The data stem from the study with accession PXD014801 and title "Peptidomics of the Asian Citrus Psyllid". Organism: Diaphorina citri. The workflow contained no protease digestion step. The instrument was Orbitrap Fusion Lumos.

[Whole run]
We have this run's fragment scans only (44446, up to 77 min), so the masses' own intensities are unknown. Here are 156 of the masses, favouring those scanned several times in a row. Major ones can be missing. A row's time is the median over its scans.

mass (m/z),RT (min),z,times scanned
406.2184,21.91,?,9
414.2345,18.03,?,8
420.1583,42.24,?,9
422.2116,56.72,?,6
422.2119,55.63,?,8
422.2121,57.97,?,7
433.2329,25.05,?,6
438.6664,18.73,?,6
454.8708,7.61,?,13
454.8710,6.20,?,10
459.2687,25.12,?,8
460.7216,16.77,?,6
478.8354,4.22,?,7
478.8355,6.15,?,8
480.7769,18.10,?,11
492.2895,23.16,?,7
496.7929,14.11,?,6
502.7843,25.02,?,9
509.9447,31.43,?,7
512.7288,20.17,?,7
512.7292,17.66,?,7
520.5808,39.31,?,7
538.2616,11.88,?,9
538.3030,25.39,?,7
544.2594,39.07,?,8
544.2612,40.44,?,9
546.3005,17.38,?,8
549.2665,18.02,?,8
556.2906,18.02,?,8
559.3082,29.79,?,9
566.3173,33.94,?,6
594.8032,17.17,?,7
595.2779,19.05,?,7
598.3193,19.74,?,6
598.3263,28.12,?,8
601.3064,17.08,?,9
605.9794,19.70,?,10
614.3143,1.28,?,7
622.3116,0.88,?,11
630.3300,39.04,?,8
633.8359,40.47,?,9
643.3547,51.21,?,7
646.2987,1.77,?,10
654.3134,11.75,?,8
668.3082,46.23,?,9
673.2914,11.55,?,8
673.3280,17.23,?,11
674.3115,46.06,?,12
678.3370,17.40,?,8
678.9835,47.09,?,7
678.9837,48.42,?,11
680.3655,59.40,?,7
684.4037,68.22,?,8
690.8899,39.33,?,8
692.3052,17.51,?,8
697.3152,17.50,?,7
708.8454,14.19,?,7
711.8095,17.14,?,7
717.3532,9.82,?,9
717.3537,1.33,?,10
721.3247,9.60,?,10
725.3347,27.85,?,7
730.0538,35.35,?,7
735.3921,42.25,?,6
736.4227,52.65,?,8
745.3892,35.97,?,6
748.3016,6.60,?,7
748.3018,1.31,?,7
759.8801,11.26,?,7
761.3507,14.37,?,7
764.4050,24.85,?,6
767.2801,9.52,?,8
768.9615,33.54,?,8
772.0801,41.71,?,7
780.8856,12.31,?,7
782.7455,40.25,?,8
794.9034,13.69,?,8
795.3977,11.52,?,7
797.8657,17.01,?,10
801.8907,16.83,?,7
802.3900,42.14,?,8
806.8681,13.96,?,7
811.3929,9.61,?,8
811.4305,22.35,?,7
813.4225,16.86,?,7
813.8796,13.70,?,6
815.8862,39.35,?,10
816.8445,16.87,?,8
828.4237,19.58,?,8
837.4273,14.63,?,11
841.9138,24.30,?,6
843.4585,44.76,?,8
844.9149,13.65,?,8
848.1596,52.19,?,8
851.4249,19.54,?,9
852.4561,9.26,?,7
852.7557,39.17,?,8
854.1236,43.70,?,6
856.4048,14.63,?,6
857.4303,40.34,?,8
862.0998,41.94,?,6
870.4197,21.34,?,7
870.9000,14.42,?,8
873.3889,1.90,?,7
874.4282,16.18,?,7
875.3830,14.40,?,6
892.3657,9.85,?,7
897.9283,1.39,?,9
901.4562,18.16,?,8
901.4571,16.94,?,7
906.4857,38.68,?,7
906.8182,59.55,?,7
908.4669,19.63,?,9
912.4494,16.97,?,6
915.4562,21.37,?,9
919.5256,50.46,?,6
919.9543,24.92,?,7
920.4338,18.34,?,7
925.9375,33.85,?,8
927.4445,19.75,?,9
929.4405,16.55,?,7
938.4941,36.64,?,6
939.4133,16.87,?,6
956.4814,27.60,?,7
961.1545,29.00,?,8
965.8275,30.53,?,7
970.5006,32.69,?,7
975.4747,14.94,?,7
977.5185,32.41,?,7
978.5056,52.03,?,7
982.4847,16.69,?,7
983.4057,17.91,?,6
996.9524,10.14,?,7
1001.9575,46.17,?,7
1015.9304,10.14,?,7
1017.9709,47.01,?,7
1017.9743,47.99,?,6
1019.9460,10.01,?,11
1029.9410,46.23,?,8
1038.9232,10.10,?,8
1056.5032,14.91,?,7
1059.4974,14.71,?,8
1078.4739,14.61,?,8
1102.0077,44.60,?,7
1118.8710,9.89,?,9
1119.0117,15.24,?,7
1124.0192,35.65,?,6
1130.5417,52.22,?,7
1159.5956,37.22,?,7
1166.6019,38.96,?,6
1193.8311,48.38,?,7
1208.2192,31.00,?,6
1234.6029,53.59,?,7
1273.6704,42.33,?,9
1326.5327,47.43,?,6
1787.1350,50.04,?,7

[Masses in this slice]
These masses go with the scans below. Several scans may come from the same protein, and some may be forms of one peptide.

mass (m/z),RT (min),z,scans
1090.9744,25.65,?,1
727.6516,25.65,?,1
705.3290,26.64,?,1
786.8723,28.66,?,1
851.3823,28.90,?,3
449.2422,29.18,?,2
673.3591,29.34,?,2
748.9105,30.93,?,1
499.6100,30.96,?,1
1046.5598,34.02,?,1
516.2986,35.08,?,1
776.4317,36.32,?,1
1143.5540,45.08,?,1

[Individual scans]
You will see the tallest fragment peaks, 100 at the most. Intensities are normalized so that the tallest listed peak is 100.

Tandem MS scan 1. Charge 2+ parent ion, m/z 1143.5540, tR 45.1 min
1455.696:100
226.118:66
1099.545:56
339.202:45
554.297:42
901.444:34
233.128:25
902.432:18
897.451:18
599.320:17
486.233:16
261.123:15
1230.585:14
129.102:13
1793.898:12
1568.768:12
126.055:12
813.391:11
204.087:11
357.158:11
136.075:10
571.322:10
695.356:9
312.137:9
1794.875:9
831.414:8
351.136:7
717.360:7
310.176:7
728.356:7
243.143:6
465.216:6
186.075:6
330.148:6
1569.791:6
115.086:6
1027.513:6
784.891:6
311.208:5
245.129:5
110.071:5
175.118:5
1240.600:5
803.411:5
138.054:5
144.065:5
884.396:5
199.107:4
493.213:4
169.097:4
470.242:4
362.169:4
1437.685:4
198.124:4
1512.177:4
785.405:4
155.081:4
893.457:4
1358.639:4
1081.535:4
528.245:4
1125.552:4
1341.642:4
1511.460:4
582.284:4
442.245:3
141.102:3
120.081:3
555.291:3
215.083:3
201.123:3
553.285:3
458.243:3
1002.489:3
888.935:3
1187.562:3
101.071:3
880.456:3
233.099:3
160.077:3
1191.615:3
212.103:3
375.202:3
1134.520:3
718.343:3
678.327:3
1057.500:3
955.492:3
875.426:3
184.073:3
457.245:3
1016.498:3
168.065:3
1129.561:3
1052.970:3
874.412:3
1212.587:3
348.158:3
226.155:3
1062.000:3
Candidates, best first:
- MTPYPQLPQMPTPSYPFYK (99%)
From: Vacuolar protein sorting-associated protein 37C isoform X1 (LOC103507756, A0A1S3CYP5)
Matched peaks: imm. Q (101.071); imm. F (120.081); y1-H2O (129.102); imm. Y (136.075); internal PQ-CO (198.124); internal TP (199.107); b2-H2O (215.083); internal PQ (226.118); b2 (233.099); internal PY-CO (233.128); internal PF (245.129); internal PY (261.123); y2 (310.176); b3-H2O (312.137); b3 (330.148); internal PQL (339.202); internal PSY (348.158); internal PQM (357.158); internal TPY (362.169); y3 (457.245); a4 (465.216); internal LPQM (470.242); internal PYPQ (486.233); b4 (493.213); y4 (554.297); internal PYPQL (599.320); internal PQLPQM (695.356); y5 (717.360); y12^2+ (728.356); y13^2+ (784.891); a7 (803.411); b7-H2O (813.391); b7 (831.414); y15-NH3^2+ (888.935); y15^2+ (897.451); y7 (901.444); y8 (1002.489); y17^2+ (1027.513); y9-H2O (1081.535); y9 (1099.545); b10 (1187.562); y10-H2O (1212.587); y10 (1230.585); y11-NH3 (1341.642); y11 (1358.639); y12-H2O (1437.685); y12 (1455.696); y13 (1568.768); y15 (1793.898)

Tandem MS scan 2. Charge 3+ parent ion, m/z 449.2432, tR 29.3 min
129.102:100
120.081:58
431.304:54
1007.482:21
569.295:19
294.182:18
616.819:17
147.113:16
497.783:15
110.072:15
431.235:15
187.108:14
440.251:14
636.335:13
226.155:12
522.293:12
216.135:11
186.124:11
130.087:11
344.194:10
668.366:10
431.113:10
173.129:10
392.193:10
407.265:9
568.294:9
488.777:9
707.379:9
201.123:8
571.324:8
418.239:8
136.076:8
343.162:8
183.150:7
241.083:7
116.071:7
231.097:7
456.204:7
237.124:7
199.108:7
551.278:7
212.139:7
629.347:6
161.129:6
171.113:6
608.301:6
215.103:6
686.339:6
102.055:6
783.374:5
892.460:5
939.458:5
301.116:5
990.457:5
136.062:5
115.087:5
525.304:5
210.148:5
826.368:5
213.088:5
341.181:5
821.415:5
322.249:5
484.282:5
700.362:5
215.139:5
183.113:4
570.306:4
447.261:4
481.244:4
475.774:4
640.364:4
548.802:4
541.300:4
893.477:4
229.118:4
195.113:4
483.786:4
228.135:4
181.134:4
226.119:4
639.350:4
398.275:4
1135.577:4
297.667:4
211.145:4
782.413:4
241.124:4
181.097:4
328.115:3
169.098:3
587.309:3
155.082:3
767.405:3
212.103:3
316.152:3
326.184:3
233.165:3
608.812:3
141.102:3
Candidates, best first:
- LPKDANANDLFK (99%)
From: Uncharacterized protein LOC108252078 (LOC108252078, A0A1S4E8J2)
Matched peaks: imm. F (120.081); y1-H2O (129.102); y1-NH3 (130.087); y1 (147.113); a2 (183.150); b2 (211.145); y2 (294.182); internal DAN (301.116); internal PKD (341.181); internal NDL (343.162); y3 (407.265); y4 (522.293); b5 (525.304); y10^2+ (568.294); y11-NH3^2+ (608.301); y11^2+ (616.819); y5 (636.335); b6 (639.350); y6 (707.379); y7 (821.415); y8 (892.460); b9 (939.458); y9-NH3 (990.457); y9 (1007.482); y10 (1135.577)

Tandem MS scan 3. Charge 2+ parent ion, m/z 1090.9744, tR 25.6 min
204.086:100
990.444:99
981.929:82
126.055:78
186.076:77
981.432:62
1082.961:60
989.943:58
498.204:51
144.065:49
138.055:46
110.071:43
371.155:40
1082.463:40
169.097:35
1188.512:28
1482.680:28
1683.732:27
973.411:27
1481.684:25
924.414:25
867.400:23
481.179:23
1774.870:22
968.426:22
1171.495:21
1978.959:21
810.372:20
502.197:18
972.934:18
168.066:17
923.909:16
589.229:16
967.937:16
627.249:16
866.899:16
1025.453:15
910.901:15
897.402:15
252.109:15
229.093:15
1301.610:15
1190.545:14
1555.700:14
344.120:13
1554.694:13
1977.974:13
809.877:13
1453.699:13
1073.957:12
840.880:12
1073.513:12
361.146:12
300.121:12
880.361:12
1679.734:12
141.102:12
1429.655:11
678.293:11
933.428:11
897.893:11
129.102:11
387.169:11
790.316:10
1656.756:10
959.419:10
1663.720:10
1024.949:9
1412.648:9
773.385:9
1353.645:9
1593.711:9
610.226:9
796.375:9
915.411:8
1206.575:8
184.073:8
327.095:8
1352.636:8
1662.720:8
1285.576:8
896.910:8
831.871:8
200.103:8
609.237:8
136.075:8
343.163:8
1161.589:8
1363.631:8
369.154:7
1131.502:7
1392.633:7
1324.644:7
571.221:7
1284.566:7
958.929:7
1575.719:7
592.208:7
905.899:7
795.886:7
Candidates, best first:
- SDPAMSYQIGRNAYEHNNN (99%)
From: Short neuropeptide F-like (LOC103520612, A0A1S3DKV2)
Matched peaks: imm. H (110.071); imm. Y (136.075); y2-H2O (229.093); b3 (300.121); a4 (343.163); y3-NH3 (344.120); y3 (361.146); b4 (371.155); internal PAMS (387.169); y4-NH3 (481.179); y4 (498.204); b5 (502.197); b6-H2O (571.221); b6 (589.229); y5-H2O (609.237); y5-NH3 (610.226); y5 (627.249); internal PAMSYQ (678.293); y6 (790.316); y14-NH3^2+ (831.871); b8 (880.361); y15-H2O^2+ (896.910); y15-NH3^2+ (897.402); y15^2+ (905.899); b16^2+ (910.901); b17-H2O^2+ (958.929); b17-NH3^2+ (959.419); b17^2+ (967.937); y17-NH3^2+ (981.432); y17-NH3^2+ M+1 (981.929); y17^2+ (989.943); y17^2+ M+1 (990.444); b18^2+ (1024.949); b18^2+ M+1 (1025.453); precursor-NH3^2+ (1082.463); precursor-NH3^2+ M+1 (1082.961); y9 (1131.502); y10-NH3 (1171.495); y10 (1188.512); b11 (1206.575); y11-NH3 (1284.566); y11-NH3 M+1 (1285.576); y11 (1301.610); y12-NH3 (1412.648); y12 (1429.655); b14 (1554.694); b14 M+1 (1555.700); y13-NH3 (1575.719); y14-NH3 (1662.720); y14-NH3 M+1 (1663.720); y14 (1679.734); b15 (1683.732)

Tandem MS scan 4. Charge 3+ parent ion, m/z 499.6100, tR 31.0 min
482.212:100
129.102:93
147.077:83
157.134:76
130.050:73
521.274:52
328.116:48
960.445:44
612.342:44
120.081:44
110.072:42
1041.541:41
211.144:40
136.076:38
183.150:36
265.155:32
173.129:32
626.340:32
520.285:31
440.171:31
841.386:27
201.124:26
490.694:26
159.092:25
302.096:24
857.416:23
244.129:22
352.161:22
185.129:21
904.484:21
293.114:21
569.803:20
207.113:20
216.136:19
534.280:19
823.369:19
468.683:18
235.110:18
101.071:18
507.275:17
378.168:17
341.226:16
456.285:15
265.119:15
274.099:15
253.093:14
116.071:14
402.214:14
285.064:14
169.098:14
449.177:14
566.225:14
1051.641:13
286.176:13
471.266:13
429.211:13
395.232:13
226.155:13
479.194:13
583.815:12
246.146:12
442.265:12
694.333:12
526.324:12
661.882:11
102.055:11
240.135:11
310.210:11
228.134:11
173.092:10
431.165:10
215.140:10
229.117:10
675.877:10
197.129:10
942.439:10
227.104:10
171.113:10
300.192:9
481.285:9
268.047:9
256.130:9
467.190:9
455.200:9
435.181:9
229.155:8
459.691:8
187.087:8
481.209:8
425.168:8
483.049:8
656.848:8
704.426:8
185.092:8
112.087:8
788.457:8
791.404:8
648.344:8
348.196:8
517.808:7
Candidates, best first:
- ALYEKGELHPLVQ (99%)
From: Glutaredoxin-2, mitochondrial (LOC103505055, A0A1S4E6Y6)
Matched peaks: imm. Q (101.071); imm. E (102.055); imm. H (110.072); y1-NH3 (130.050); imm. Y (136.076); y1 (147.077); a2 (157.134); b2 (185.129); y2-H2O (228.134); y2-NH3 (229.117); y2 (246.146); b3 (348.196); y4 (456.285); b9^2+ (521.274); b10^2+ (569.803); b11^2+ (626.340); y11-NH3^2+ (648.344); y11^2+ (656.848); b12^2+ (675.877); b7 (791.404); b8 (904.484); b9 (1041.541)

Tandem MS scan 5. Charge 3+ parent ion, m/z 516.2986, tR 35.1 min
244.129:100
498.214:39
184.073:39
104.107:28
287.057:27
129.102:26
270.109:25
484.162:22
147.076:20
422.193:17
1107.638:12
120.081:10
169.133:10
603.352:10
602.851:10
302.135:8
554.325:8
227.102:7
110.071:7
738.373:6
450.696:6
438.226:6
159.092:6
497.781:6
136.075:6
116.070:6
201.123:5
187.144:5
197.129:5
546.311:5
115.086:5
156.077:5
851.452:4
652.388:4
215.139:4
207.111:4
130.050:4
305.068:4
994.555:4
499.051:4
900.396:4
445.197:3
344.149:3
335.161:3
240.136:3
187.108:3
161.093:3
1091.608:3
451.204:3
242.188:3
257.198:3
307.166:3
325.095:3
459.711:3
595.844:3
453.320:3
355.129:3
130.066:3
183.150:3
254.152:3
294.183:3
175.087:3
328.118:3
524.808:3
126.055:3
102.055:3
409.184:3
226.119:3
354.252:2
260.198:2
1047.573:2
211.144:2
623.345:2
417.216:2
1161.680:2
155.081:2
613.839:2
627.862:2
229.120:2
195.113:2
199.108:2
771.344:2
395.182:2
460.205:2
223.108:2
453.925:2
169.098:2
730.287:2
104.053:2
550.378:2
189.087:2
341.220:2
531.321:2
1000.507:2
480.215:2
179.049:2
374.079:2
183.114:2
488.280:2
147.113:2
Candidates, best first:
- KKPPVTIDDLPVPQ (98%)
From: Uncharacterized protein LOC103524184 (LOC103524184, A0A1S3DT23)
Matched peaks: b2^2+ (129.102); y1-NH3 (130.050); y1 (147.076); y2-H2O (226.119); y2-NH3 (227.102); y2 (244.129); b2 (257.198); internal PPV (294.183); b3 (354.252); b9^2+ (497.781); b5 (550.378); b10^2+ (554.325); b11^2+ (602.851); b11^2+ M+1 (603.352); b12^2+ (652.388); b9 (994.555); b10 (1107.638)

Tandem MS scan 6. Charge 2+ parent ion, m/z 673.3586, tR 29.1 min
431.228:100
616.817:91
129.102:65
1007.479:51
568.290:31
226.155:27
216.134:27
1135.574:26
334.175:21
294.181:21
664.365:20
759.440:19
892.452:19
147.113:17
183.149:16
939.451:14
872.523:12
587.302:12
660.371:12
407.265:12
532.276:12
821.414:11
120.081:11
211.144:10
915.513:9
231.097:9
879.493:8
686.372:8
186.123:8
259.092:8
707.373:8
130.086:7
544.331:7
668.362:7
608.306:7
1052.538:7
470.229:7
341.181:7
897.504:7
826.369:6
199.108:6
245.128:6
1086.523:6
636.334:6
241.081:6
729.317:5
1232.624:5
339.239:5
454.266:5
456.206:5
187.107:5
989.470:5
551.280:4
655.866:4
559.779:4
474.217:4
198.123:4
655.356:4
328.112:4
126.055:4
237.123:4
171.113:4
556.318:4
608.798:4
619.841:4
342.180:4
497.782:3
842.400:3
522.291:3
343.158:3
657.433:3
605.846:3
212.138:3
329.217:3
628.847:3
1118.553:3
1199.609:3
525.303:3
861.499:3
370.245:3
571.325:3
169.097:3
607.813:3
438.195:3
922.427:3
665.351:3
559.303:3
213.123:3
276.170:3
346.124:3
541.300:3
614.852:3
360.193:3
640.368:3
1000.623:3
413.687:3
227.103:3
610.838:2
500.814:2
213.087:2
The same neutral mass as scan 2, at another charge and at about the same time. Shared peaks include that scan's y5, y6, y7, y8, y9, y10, y10^2+ and y11^2+.
Candidates, best first:
- LPKDANANDLFK (99%)
From: Uncharacterized protein LOC108252078 (LOC108252078, A0A1S4E8J2)
Matched peaks: imm. F (120.081); y1-H2O (129.102); y1-NH3 (130.086); y1 (147.113); a2 (183.149); b2 (211.144); internal PK (226.155); y2-H2O (276.170); y2 (294.181); b3 (339.239); internal PKD (341.181); internal NDL (343.158); y3 (407.265); b4 (454.266); b9^2+ (470.229); y4 (522.291); b5 (525.303); y10-NH3^2+ (559.779); y10^2+ (568.290); y11-H2O^2+ (607.813); y11-NH3^2+ (608.306); y11^2+ (616.817); y5 (636.334); y6 (707.373); y7 (821.414); y8 (892.452); b9-NH3 (922.427); b9 (939.451); y9-H2O (989.470); y9 (1007.479); b10 (1052.538); y10-NH3 (1118.553); y10 (1135.574); b11 (1199.609); y11 (1232.624)

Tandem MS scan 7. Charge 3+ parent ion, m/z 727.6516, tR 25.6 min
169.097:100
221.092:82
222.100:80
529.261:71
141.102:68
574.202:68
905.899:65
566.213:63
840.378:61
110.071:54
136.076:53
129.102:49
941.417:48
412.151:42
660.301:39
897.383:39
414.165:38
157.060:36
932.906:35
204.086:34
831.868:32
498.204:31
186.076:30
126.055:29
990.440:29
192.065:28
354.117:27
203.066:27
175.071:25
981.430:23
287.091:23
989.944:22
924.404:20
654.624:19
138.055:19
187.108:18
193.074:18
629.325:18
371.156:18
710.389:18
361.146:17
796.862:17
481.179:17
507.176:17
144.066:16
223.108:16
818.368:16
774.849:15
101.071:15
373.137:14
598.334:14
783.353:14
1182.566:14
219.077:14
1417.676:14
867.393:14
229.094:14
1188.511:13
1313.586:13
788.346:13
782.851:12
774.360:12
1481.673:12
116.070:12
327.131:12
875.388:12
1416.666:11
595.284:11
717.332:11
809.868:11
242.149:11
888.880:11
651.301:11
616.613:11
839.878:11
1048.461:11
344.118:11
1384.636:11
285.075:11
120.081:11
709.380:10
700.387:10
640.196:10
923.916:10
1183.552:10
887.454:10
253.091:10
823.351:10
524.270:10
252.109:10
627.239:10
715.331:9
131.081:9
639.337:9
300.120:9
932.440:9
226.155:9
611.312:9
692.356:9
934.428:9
The same neutral mass as scan 3, in a different charge state and at about the same time. Recurring here: scan 3's b3, b4, y3, y4, y10, y15^2+ and y17^2+.
Candidates, best first:
- SDPAMSYQIGRNAYEHNNN (99%)
From: Short neuropeptide F-like (LOC103520612, A0A1S3DKV2)
Matched peaks: imm. Q (101.071); imm. H (110.071); imm. Y (136.076); a2 (175.071); b2 (203.066); y2-H2O (229.094); b3 (300.120); y3-NH3 (344.118); y3 (361.146); b4 (371.156); y4-NH3 (481.179); y4 (498.204); y11^2+ (651.301); y17^3+ (660.301); y12^2+ (715.331); y13-NH3^2+ (788.346); y13^2+ (796.862); y14-NH3^2+ (831.868); y14^2+ (840.378); y15-NH3^2+ (897.383); y15^2+ (905.899); y16-NH3^2+ (932.906); y16^2+ (941.417); y17-NH3^2+ (981.430); y17^2+ (989.944); y17^2+ M+1 (990.440); y10 (1188.511)

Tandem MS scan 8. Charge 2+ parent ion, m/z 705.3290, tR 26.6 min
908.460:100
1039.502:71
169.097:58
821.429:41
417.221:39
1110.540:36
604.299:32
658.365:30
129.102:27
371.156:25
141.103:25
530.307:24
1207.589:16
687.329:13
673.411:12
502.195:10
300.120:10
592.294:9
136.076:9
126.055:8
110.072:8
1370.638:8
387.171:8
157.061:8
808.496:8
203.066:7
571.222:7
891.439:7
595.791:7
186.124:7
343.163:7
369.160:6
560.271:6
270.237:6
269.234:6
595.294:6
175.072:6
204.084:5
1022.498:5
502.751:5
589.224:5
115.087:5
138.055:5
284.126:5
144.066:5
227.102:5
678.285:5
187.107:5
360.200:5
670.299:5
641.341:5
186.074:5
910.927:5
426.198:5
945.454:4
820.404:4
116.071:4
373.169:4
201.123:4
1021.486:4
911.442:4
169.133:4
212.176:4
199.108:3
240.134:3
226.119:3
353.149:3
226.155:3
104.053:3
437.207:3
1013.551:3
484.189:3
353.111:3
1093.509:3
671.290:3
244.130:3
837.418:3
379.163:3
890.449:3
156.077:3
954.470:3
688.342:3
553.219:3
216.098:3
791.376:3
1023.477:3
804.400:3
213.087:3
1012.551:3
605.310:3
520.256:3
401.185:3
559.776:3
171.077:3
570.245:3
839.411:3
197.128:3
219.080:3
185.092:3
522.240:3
Compared with scan 7, this peptide measures about 771.29 Da lighter. Shared peaks include scan 7's b2, b3 and b4. Shifted by that mass, divided by the ion's charge: scan 7's y10 to 417.221 (y4 here), y15^2+ to 520.256 (y9^2+ here), y17^2+ to 604.299 (y11^2+ here).
Candidates, best first:
- SDPAMSYQIGRNA (99%)
From: Short neuropeptide F-like (LOC103520612, A0A1S3DKV2)
Matched peaks: imm. M (104.053); imm. Y (136.076); internal PA-CO (141.103); internal PA (169.097); a2 (175.072); internal DP-CO (185.092); b2 (203.066); internal DP (213.087); internal MS (219.080); internal DPA (284.126); b3 (300.120); a4 (343.163); b4-H2O (353.149); y3 (360.200); b4 (371.156); internal SYQ (379.163); internal PAMS (387.171); y4 (417.221); b5-H2O (484.189); b5 (502.195); y9^2+ (520.256); y5 (530.307); b6-H2O (571.222); y11-H2O^2+ (595.294); y11-NH3^2+ (595.791); y11^2+ (604.299); y6-NH3 (641.341); y6 (658.365); y7-NH3 (804.400); y7 (821.429); y8-H2O (890.449); y8-NH3 (891.439); y8 (908.460); y9-H2O (1021.486); y9 (1039.502); y10-NH3 (1093.509); y10 (1110.540); y11 (1207.589)

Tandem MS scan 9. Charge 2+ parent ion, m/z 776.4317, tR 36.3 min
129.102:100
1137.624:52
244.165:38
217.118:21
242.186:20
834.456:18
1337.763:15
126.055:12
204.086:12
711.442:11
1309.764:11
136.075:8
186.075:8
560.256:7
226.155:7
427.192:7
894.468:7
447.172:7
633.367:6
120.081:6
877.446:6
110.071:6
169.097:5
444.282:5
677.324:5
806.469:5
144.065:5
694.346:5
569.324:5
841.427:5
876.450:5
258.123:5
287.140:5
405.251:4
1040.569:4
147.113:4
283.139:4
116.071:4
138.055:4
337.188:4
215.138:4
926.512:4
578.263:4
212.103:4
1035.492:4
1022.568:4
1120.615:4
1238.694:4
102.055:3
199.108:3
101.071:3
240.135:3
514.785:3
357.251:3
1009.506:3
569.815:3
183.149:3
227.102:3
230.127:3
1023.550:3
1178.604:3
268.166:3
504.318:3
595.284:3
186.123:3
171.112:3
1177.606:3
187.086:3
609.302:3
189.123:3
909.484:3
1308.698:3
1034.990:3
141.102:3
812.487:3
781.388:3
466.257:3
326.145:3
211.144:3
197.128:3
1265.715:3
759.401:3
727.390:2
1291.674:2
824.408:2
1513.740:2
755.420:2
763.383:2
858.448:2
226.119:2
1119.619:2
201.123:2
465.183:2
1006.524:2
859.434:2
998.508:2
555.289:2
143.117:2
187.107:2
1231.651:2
Candidates, best first:
- [+42.0106]-MLKPNNTPAVSLPK (99%)
From: Uncharacterized protein LOC103516656 (LOC103516656, A0A1S3DDN7)
Matched peaks: y1-H2O (129.102); y1 (147.113); y2-H2O (226.155); y2 (244.165); internal PAV (268.166); b2 (287.140); internal PNN (326.145); y3 (357.251); internal PNNT (427.192); y4 (444.282); y11^2+ (569.324); internal PNNTPA (595.284); b5-NH3 (609.302); y12^2+ (633.367); y7 (711.442); y8 (812.487); b7-NH3 (824.408); b7 (841.427); y9 (926.512); b9 (1009.506); y10-H2O (1022.568); y10-NH3 (1023.550); y10 (1040.569); y11-H2O (1119.619); y11-NH3 (1120.615); y11 (1137.624); b11-H2O (1177.606); b11-NH3 (1178.604); y12 (1265.715); b12-NH3 (1291.674); b12 (1308.698)

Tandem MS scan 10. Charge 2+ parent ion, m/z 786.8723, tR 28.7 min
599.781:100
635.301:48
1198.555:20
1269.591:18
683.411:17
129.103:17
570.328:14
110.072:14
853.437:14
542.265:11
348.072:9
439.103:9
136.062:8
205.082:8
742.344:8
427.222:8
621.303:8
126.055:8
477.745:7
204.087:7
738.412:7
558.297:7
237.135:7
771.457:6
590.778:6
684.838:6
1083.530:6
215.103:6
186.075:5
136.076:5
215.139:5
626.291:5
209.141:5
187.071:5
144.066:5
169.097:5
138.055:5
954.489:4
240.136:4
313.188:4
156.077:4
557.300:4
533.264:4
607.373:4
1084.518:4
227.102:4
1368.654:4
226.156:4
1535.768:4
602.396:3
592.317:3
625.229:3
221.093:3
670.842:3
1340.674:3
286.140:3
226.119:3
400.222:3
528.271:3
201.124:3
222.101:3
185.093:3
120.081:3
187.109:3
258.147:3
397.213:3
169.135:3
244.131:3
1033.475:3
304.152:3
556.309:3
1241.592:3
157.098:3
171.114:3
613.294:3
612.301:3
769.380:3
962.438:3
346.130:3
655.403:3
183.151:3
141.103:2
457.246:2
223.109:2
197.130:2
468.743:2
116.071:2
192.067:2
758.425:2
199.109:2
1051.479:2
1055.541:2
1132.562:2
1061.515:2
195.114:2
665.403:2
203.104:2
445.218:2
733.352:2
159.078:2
Candidates, best first:
- HVRTLMDTEDAVDA (99%)
From: Uncharacterized protein LOC103505157 (LOC103505157, A0A3Q0IJC0)
Matched peaks: imm. H (110.072); internal AV (171.114); y2-H2O (187.071); internal VD-CO (187.109); internal TL-H2O (197.130); y2 (205.082); a2 (209.141); internal VD (215.103); internal TL (215.139); b2 (237.135); y3-H2O (286.140); y3 (304.152); b7^2+ (427.222); b8-H2O^2+ (468.743); b8^2+ (477.745); b9-H2O^2+ (533.264); b9^2+ (542.265); b10-H2O^2+ (590.778); b10^2+ (599.781); b5 (607.373); b11-H2O^2+ (626.291); b11^2+ (635.301); b12^2+ (684.838); b13-H2O^2+ (733.352); b6 (738.412); b13^2+ (742.344); b7 (853.437); b8 (954.489); b9 (1083.530); b10 (1198.555); a11 (1241.592); b11 (1269.591); a12 (1340.674); b12 (1368.654)

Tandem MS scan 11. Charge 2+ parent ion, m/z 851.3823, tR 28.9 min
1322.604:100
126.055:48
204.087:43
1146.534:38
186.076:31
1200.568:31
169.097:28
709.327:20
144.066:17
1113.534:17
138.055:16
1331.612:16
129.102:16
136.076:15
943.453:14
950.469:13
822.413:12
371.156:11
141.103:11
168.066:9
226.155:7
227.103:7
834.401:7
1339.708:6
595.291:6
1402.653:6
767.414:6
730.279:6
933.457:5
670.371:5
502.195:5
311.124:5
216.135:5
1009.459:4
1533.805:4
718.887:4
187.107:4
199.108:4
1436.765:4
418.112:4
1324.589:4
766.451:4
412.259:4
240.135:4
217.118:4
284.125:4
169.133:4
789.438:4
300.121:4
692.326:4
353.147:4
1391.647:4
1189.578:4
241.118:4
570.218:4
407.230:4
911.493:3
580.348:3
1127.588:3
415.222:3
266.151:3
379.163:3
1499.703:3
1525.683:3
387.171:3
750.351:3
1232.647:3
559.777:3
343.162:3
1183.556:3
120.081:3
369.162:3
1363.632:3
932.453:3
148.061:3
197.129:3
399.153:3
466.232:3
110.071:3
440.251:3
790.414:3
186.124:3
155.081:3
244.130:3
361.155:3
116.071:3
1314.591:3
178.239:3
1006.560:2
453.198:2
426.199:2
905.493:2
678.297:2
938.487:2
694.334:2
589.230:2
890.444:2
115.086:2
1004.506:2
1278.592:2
Relative to scan 8, the neutral mass is about 292.11 Da heavier. Shared peaks include that scan's b3, b4 and b5. Moved by the same mass: scan 8's y4 to 709.327 (y6 here), y5 to 822.413 (y7 here), y6 to 950.469 (y8 here), y7 to 1113.534 (y9 here), y8 to 1200.568 (y10 here).
Candidates, best first:
- SDPAMSYQIGRNAYE (99%)
From: Short neuropeptide F-like (LOC103520612, A0A1S3DKV2)
Matched peaks: imm. Y (136.076); y1 (148.061); internal DPA (284.125); b3 (300.121); y2 (311.124); a4 (343.162); b4-H2O (353.147); internal SYQ-H2O (361.155); b4 (371.156); internal SYQ (379.163); internal PAMS (387.171); b5 (502.195); b6 (589.230); internal PAMSYQ (678.297); y6 (709.327); y13^2+ (750.351); y7 (822.413); y8-H2O (932.453); y8-NH3 (933.457); y8 (950.469); y9 (1113.534); y10-NH3 (1183.556); y10 (1200.568); y11-NH3 (1314.591); y11 (1331.612); b13 (1391.647); y12 (1402.653); y13 (1499.703)

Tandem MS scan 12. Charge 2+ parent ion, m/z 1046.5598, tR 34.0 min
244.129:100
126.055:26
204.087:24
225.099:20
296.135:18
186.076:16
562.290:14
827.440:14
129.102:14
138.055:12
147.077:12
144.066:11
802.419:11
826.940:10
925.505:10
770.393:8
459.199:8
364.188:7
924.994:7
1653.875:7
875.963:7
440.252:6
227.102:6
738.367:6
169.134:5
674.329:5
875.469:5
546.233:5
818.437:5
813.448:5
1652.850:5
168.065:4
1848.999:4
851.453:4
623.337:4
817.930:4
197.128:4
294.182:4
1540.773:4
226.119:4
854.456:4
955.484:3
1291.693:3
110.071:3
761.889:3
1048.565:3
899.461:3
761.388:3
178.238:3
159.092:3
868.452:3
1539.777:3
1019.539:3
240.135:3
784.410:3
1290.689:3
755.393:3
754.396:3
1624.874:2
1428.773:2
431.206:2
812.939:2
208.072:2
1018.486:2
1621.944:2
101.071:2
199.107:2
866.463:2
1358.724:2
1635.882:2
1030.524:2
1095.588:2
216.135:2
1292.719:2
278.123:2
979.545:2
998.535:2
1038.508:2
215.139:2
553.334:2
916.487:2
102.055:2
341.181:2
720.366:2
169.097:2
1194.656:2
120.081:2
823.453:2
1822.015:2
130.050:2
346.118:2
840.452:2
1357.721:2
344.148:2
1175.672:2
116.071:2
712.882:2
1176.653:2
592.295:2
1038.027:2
Compared with scan 5, the neutral mass is about 545.23 Da heavier. Shared peaks include scan 5's y1 and y2. Shifted by that mass, divided by the ion's charge: scan 5's b2 to 802.419 (b7 here), b5 to 1095.588 (b10 here), b9 to 1539.777 (b14 here), b9^2+ to 770.393 (b14^2+ here), b10 to 1652.850 (b15 here).
Candidates, best first:
- SHAYSKKPPVTIDDLPVPQ (99%)
From: Uncharacterized protein LOC103524184 (LOC103524184, A0A1S3DT23)
Matched peaks: imm. Q (101.071); imm. H (110.071); y1-NH3 (130.050); y1 (147.077); internal PV-CO (169.134); internal PV (197.128); internal TI (215.139); internal SK (216.135); b2 (225.099); y2-H2O (226.119); y2-NH3 (227.102); y2 (244.129); b3-H2O (278.123); internal PPV (294.182); b3 (296.135); internal IDD (344.148); a4 (431.206); y4 (440.252); b4 (459.199); b5 (546.233); y5 (553.334); internal PPVTID (623.337); b6 (674.329); b13^2+ (712.882); b14-H2O^2+ (761.388); b14-NH3^2+ (761.889); b14^2+ (770.393); b7-H2O (784.410); b7 (802.419); b15-H2O^2+ (817.930); b15-NH3^2+ (818.437); b15^2+ (826.940); b15^2+ M+1 (827.440); b16-H2O^2+ (866.463); b16^2+ (875.469); b8 (899.461); b17-NH3^2+ (916.487); b17^2+ (924.994); y17-H2O^2+ (925.505); precursor-NH3^2+ (1038.027); b10 (1095.588); y12 (1290.689); b12-H2O (1291.693); b12-NH3 (1292.719); b14 (1539.777); b14 M+1 (1540.773); a15 (1624.874); b15 (1652.850); b17 (1848.999)

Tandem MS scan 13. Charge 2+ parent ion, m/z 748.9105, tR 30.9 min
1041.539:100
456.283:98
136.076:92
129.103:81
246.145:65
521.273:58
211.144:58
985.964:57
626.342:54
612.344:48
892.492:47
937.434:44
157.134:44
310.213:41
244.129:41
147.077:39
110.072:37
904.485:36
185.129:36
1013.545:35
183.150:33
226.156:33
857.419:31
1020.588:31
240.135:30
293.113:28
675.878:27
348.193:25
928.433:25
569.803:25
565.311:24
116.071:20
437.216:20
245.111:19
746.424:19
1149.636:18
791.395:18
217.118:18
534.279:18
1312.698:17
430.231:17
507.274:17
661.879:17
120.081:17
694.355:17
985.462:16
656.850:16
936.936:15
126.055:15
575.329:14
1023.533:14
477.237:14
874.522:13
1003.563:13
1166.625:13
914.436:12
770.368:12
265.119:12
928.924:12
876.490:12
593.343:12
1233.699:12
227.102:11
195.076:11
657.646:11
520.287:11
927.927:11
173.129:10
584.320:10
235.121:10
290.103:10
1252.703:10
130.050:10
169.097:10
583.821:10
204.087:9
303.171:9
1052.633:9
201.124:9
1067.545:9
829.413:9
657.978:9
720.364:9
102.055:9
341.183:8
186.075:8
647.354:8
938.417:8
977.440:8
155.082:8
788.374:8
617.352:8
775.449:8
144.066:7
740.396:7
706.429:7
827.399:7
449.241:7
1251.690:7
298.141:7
Same neutral mass as scan 4, in a different charge state and at about the same time. Recurring here: that scan's b9^2+, b10^2+, b11^2+, b12^2+, y1, y2, y4 and y11^2+.
Candidates, best first:
- ALYEKGELHPLVQ (99%)
From: Glutaredoxin-2, mitochondrial (LOC103505055, A0A1S4E6Y6)
Matched peaks: imm. E (102.055); imm. H (110.072); y1-NH3 (130.050); imm. Y (136.076); y1 (147.077); a2 (157.134); internal PL-CO (183.150); b2 (185.129); internal PL (211.144); internal HP (235.121); y2 (246.145); internal YE-CO (265.119); internal YE (293.113); internal PLV (310.213); b3 (348.193); internal GELH (437.216); a4 (449.241); y4 (456.283); b4 (477.237); b9^2+ (521.273); b10^2+ (569.803); y5 (593.343); b11^2+ (626.342); y11^2+ (656.850); b12^2+ (675.878); y6 (706.429); precursor-NH3^2+ (740.396); b7 (791.395); a8 (876.490); y8 (892.492); b8 (904.485); y9-NH3 (1003.563); a9 (1013.545); y9 (1020.588); b9-H2O (1023.533); b9 (1041.539); y10 (1149.636); y11 (1312.698)

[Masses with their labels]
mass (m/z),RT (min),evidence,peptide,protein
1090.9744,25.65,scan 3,SDPAMSYQIGRNAYEHNNN,Short neuropeptide F-like (A0A1S3DKV2)
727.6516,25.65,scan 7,SDPAMSYQIGRNAYEHNNN,Short neuropeptide F-like (A0A1S3DKV2)
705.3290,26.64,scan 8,SDPAMSYQIGRNA,Short neuropeptide F-like (A0A1S3DKV2)
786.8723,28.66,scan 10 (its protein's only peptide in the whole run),HVRTLMDTEDAVDA,Uncharacterized protein LOC103505157 (A0A3Q0IJC0) (rests on one peptide)
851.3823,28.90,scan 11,SDPAMSYQIGRNAYE,Short neuropeptide F-like (A0A1S3DKV2)
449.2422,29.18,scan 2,LPKDANANDLFK,Uncharacterized protein LOC108252078 (A0A1S4E8J2)
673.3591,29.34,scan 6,LPKDANANDLFK,Uncharacterized protein LOC108252078 (A0A1S4E8J2)
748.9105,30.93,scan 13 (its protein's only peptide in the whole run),ALYEKGELHPLVQ,"Glutaredoxin-2, mitochondrial (A0A1S4E6Y6) (rests on one peptide)"
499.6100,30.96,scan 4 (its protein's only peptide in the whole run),ALYEKGELHPLVQ,"Glutaredoxin-2, mitochondrial (A0A1S4E6Y6) (rests on one peptide)"
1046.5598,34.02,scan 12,SHAYSKKPPVTIDDLPVPQ,Uncharacterized protein LOC103524184 (A0A1S3DT23)
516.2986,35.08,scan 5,KKPPVTIDDLPVPQ,Uncharacterized protein LOC103524184 (A0A1S3DT23)
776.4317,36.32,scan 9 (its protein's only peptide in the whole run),[+42.0106]-MLKPNNTPAVSLPK,Uncharacterized protein LOC103516656 (A0A1S3DDN7) (rests on one peptide)
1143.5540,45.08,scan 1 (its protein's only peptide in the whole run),MTPYPQLPQMPTPSYPFYK,Vacuolar protein sorting-associated protein 37C isoform X1 (A0A1S3CYP5) (rests on one peptide)

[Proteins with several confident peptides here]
- Scans 3, 7, 8 and 11: 3 peptides of Short neuropeptide F-like (LOC103520612, A0A1S3DKV2). These scans cover residues 78-96 of its 110 residues.
- Scans 5 and 12: 2 peptides of Uncharacterized protein LOC103524184 (LOC103524184, A0A1S3DT23). These scans cover residues 24-42 of its 92 residues.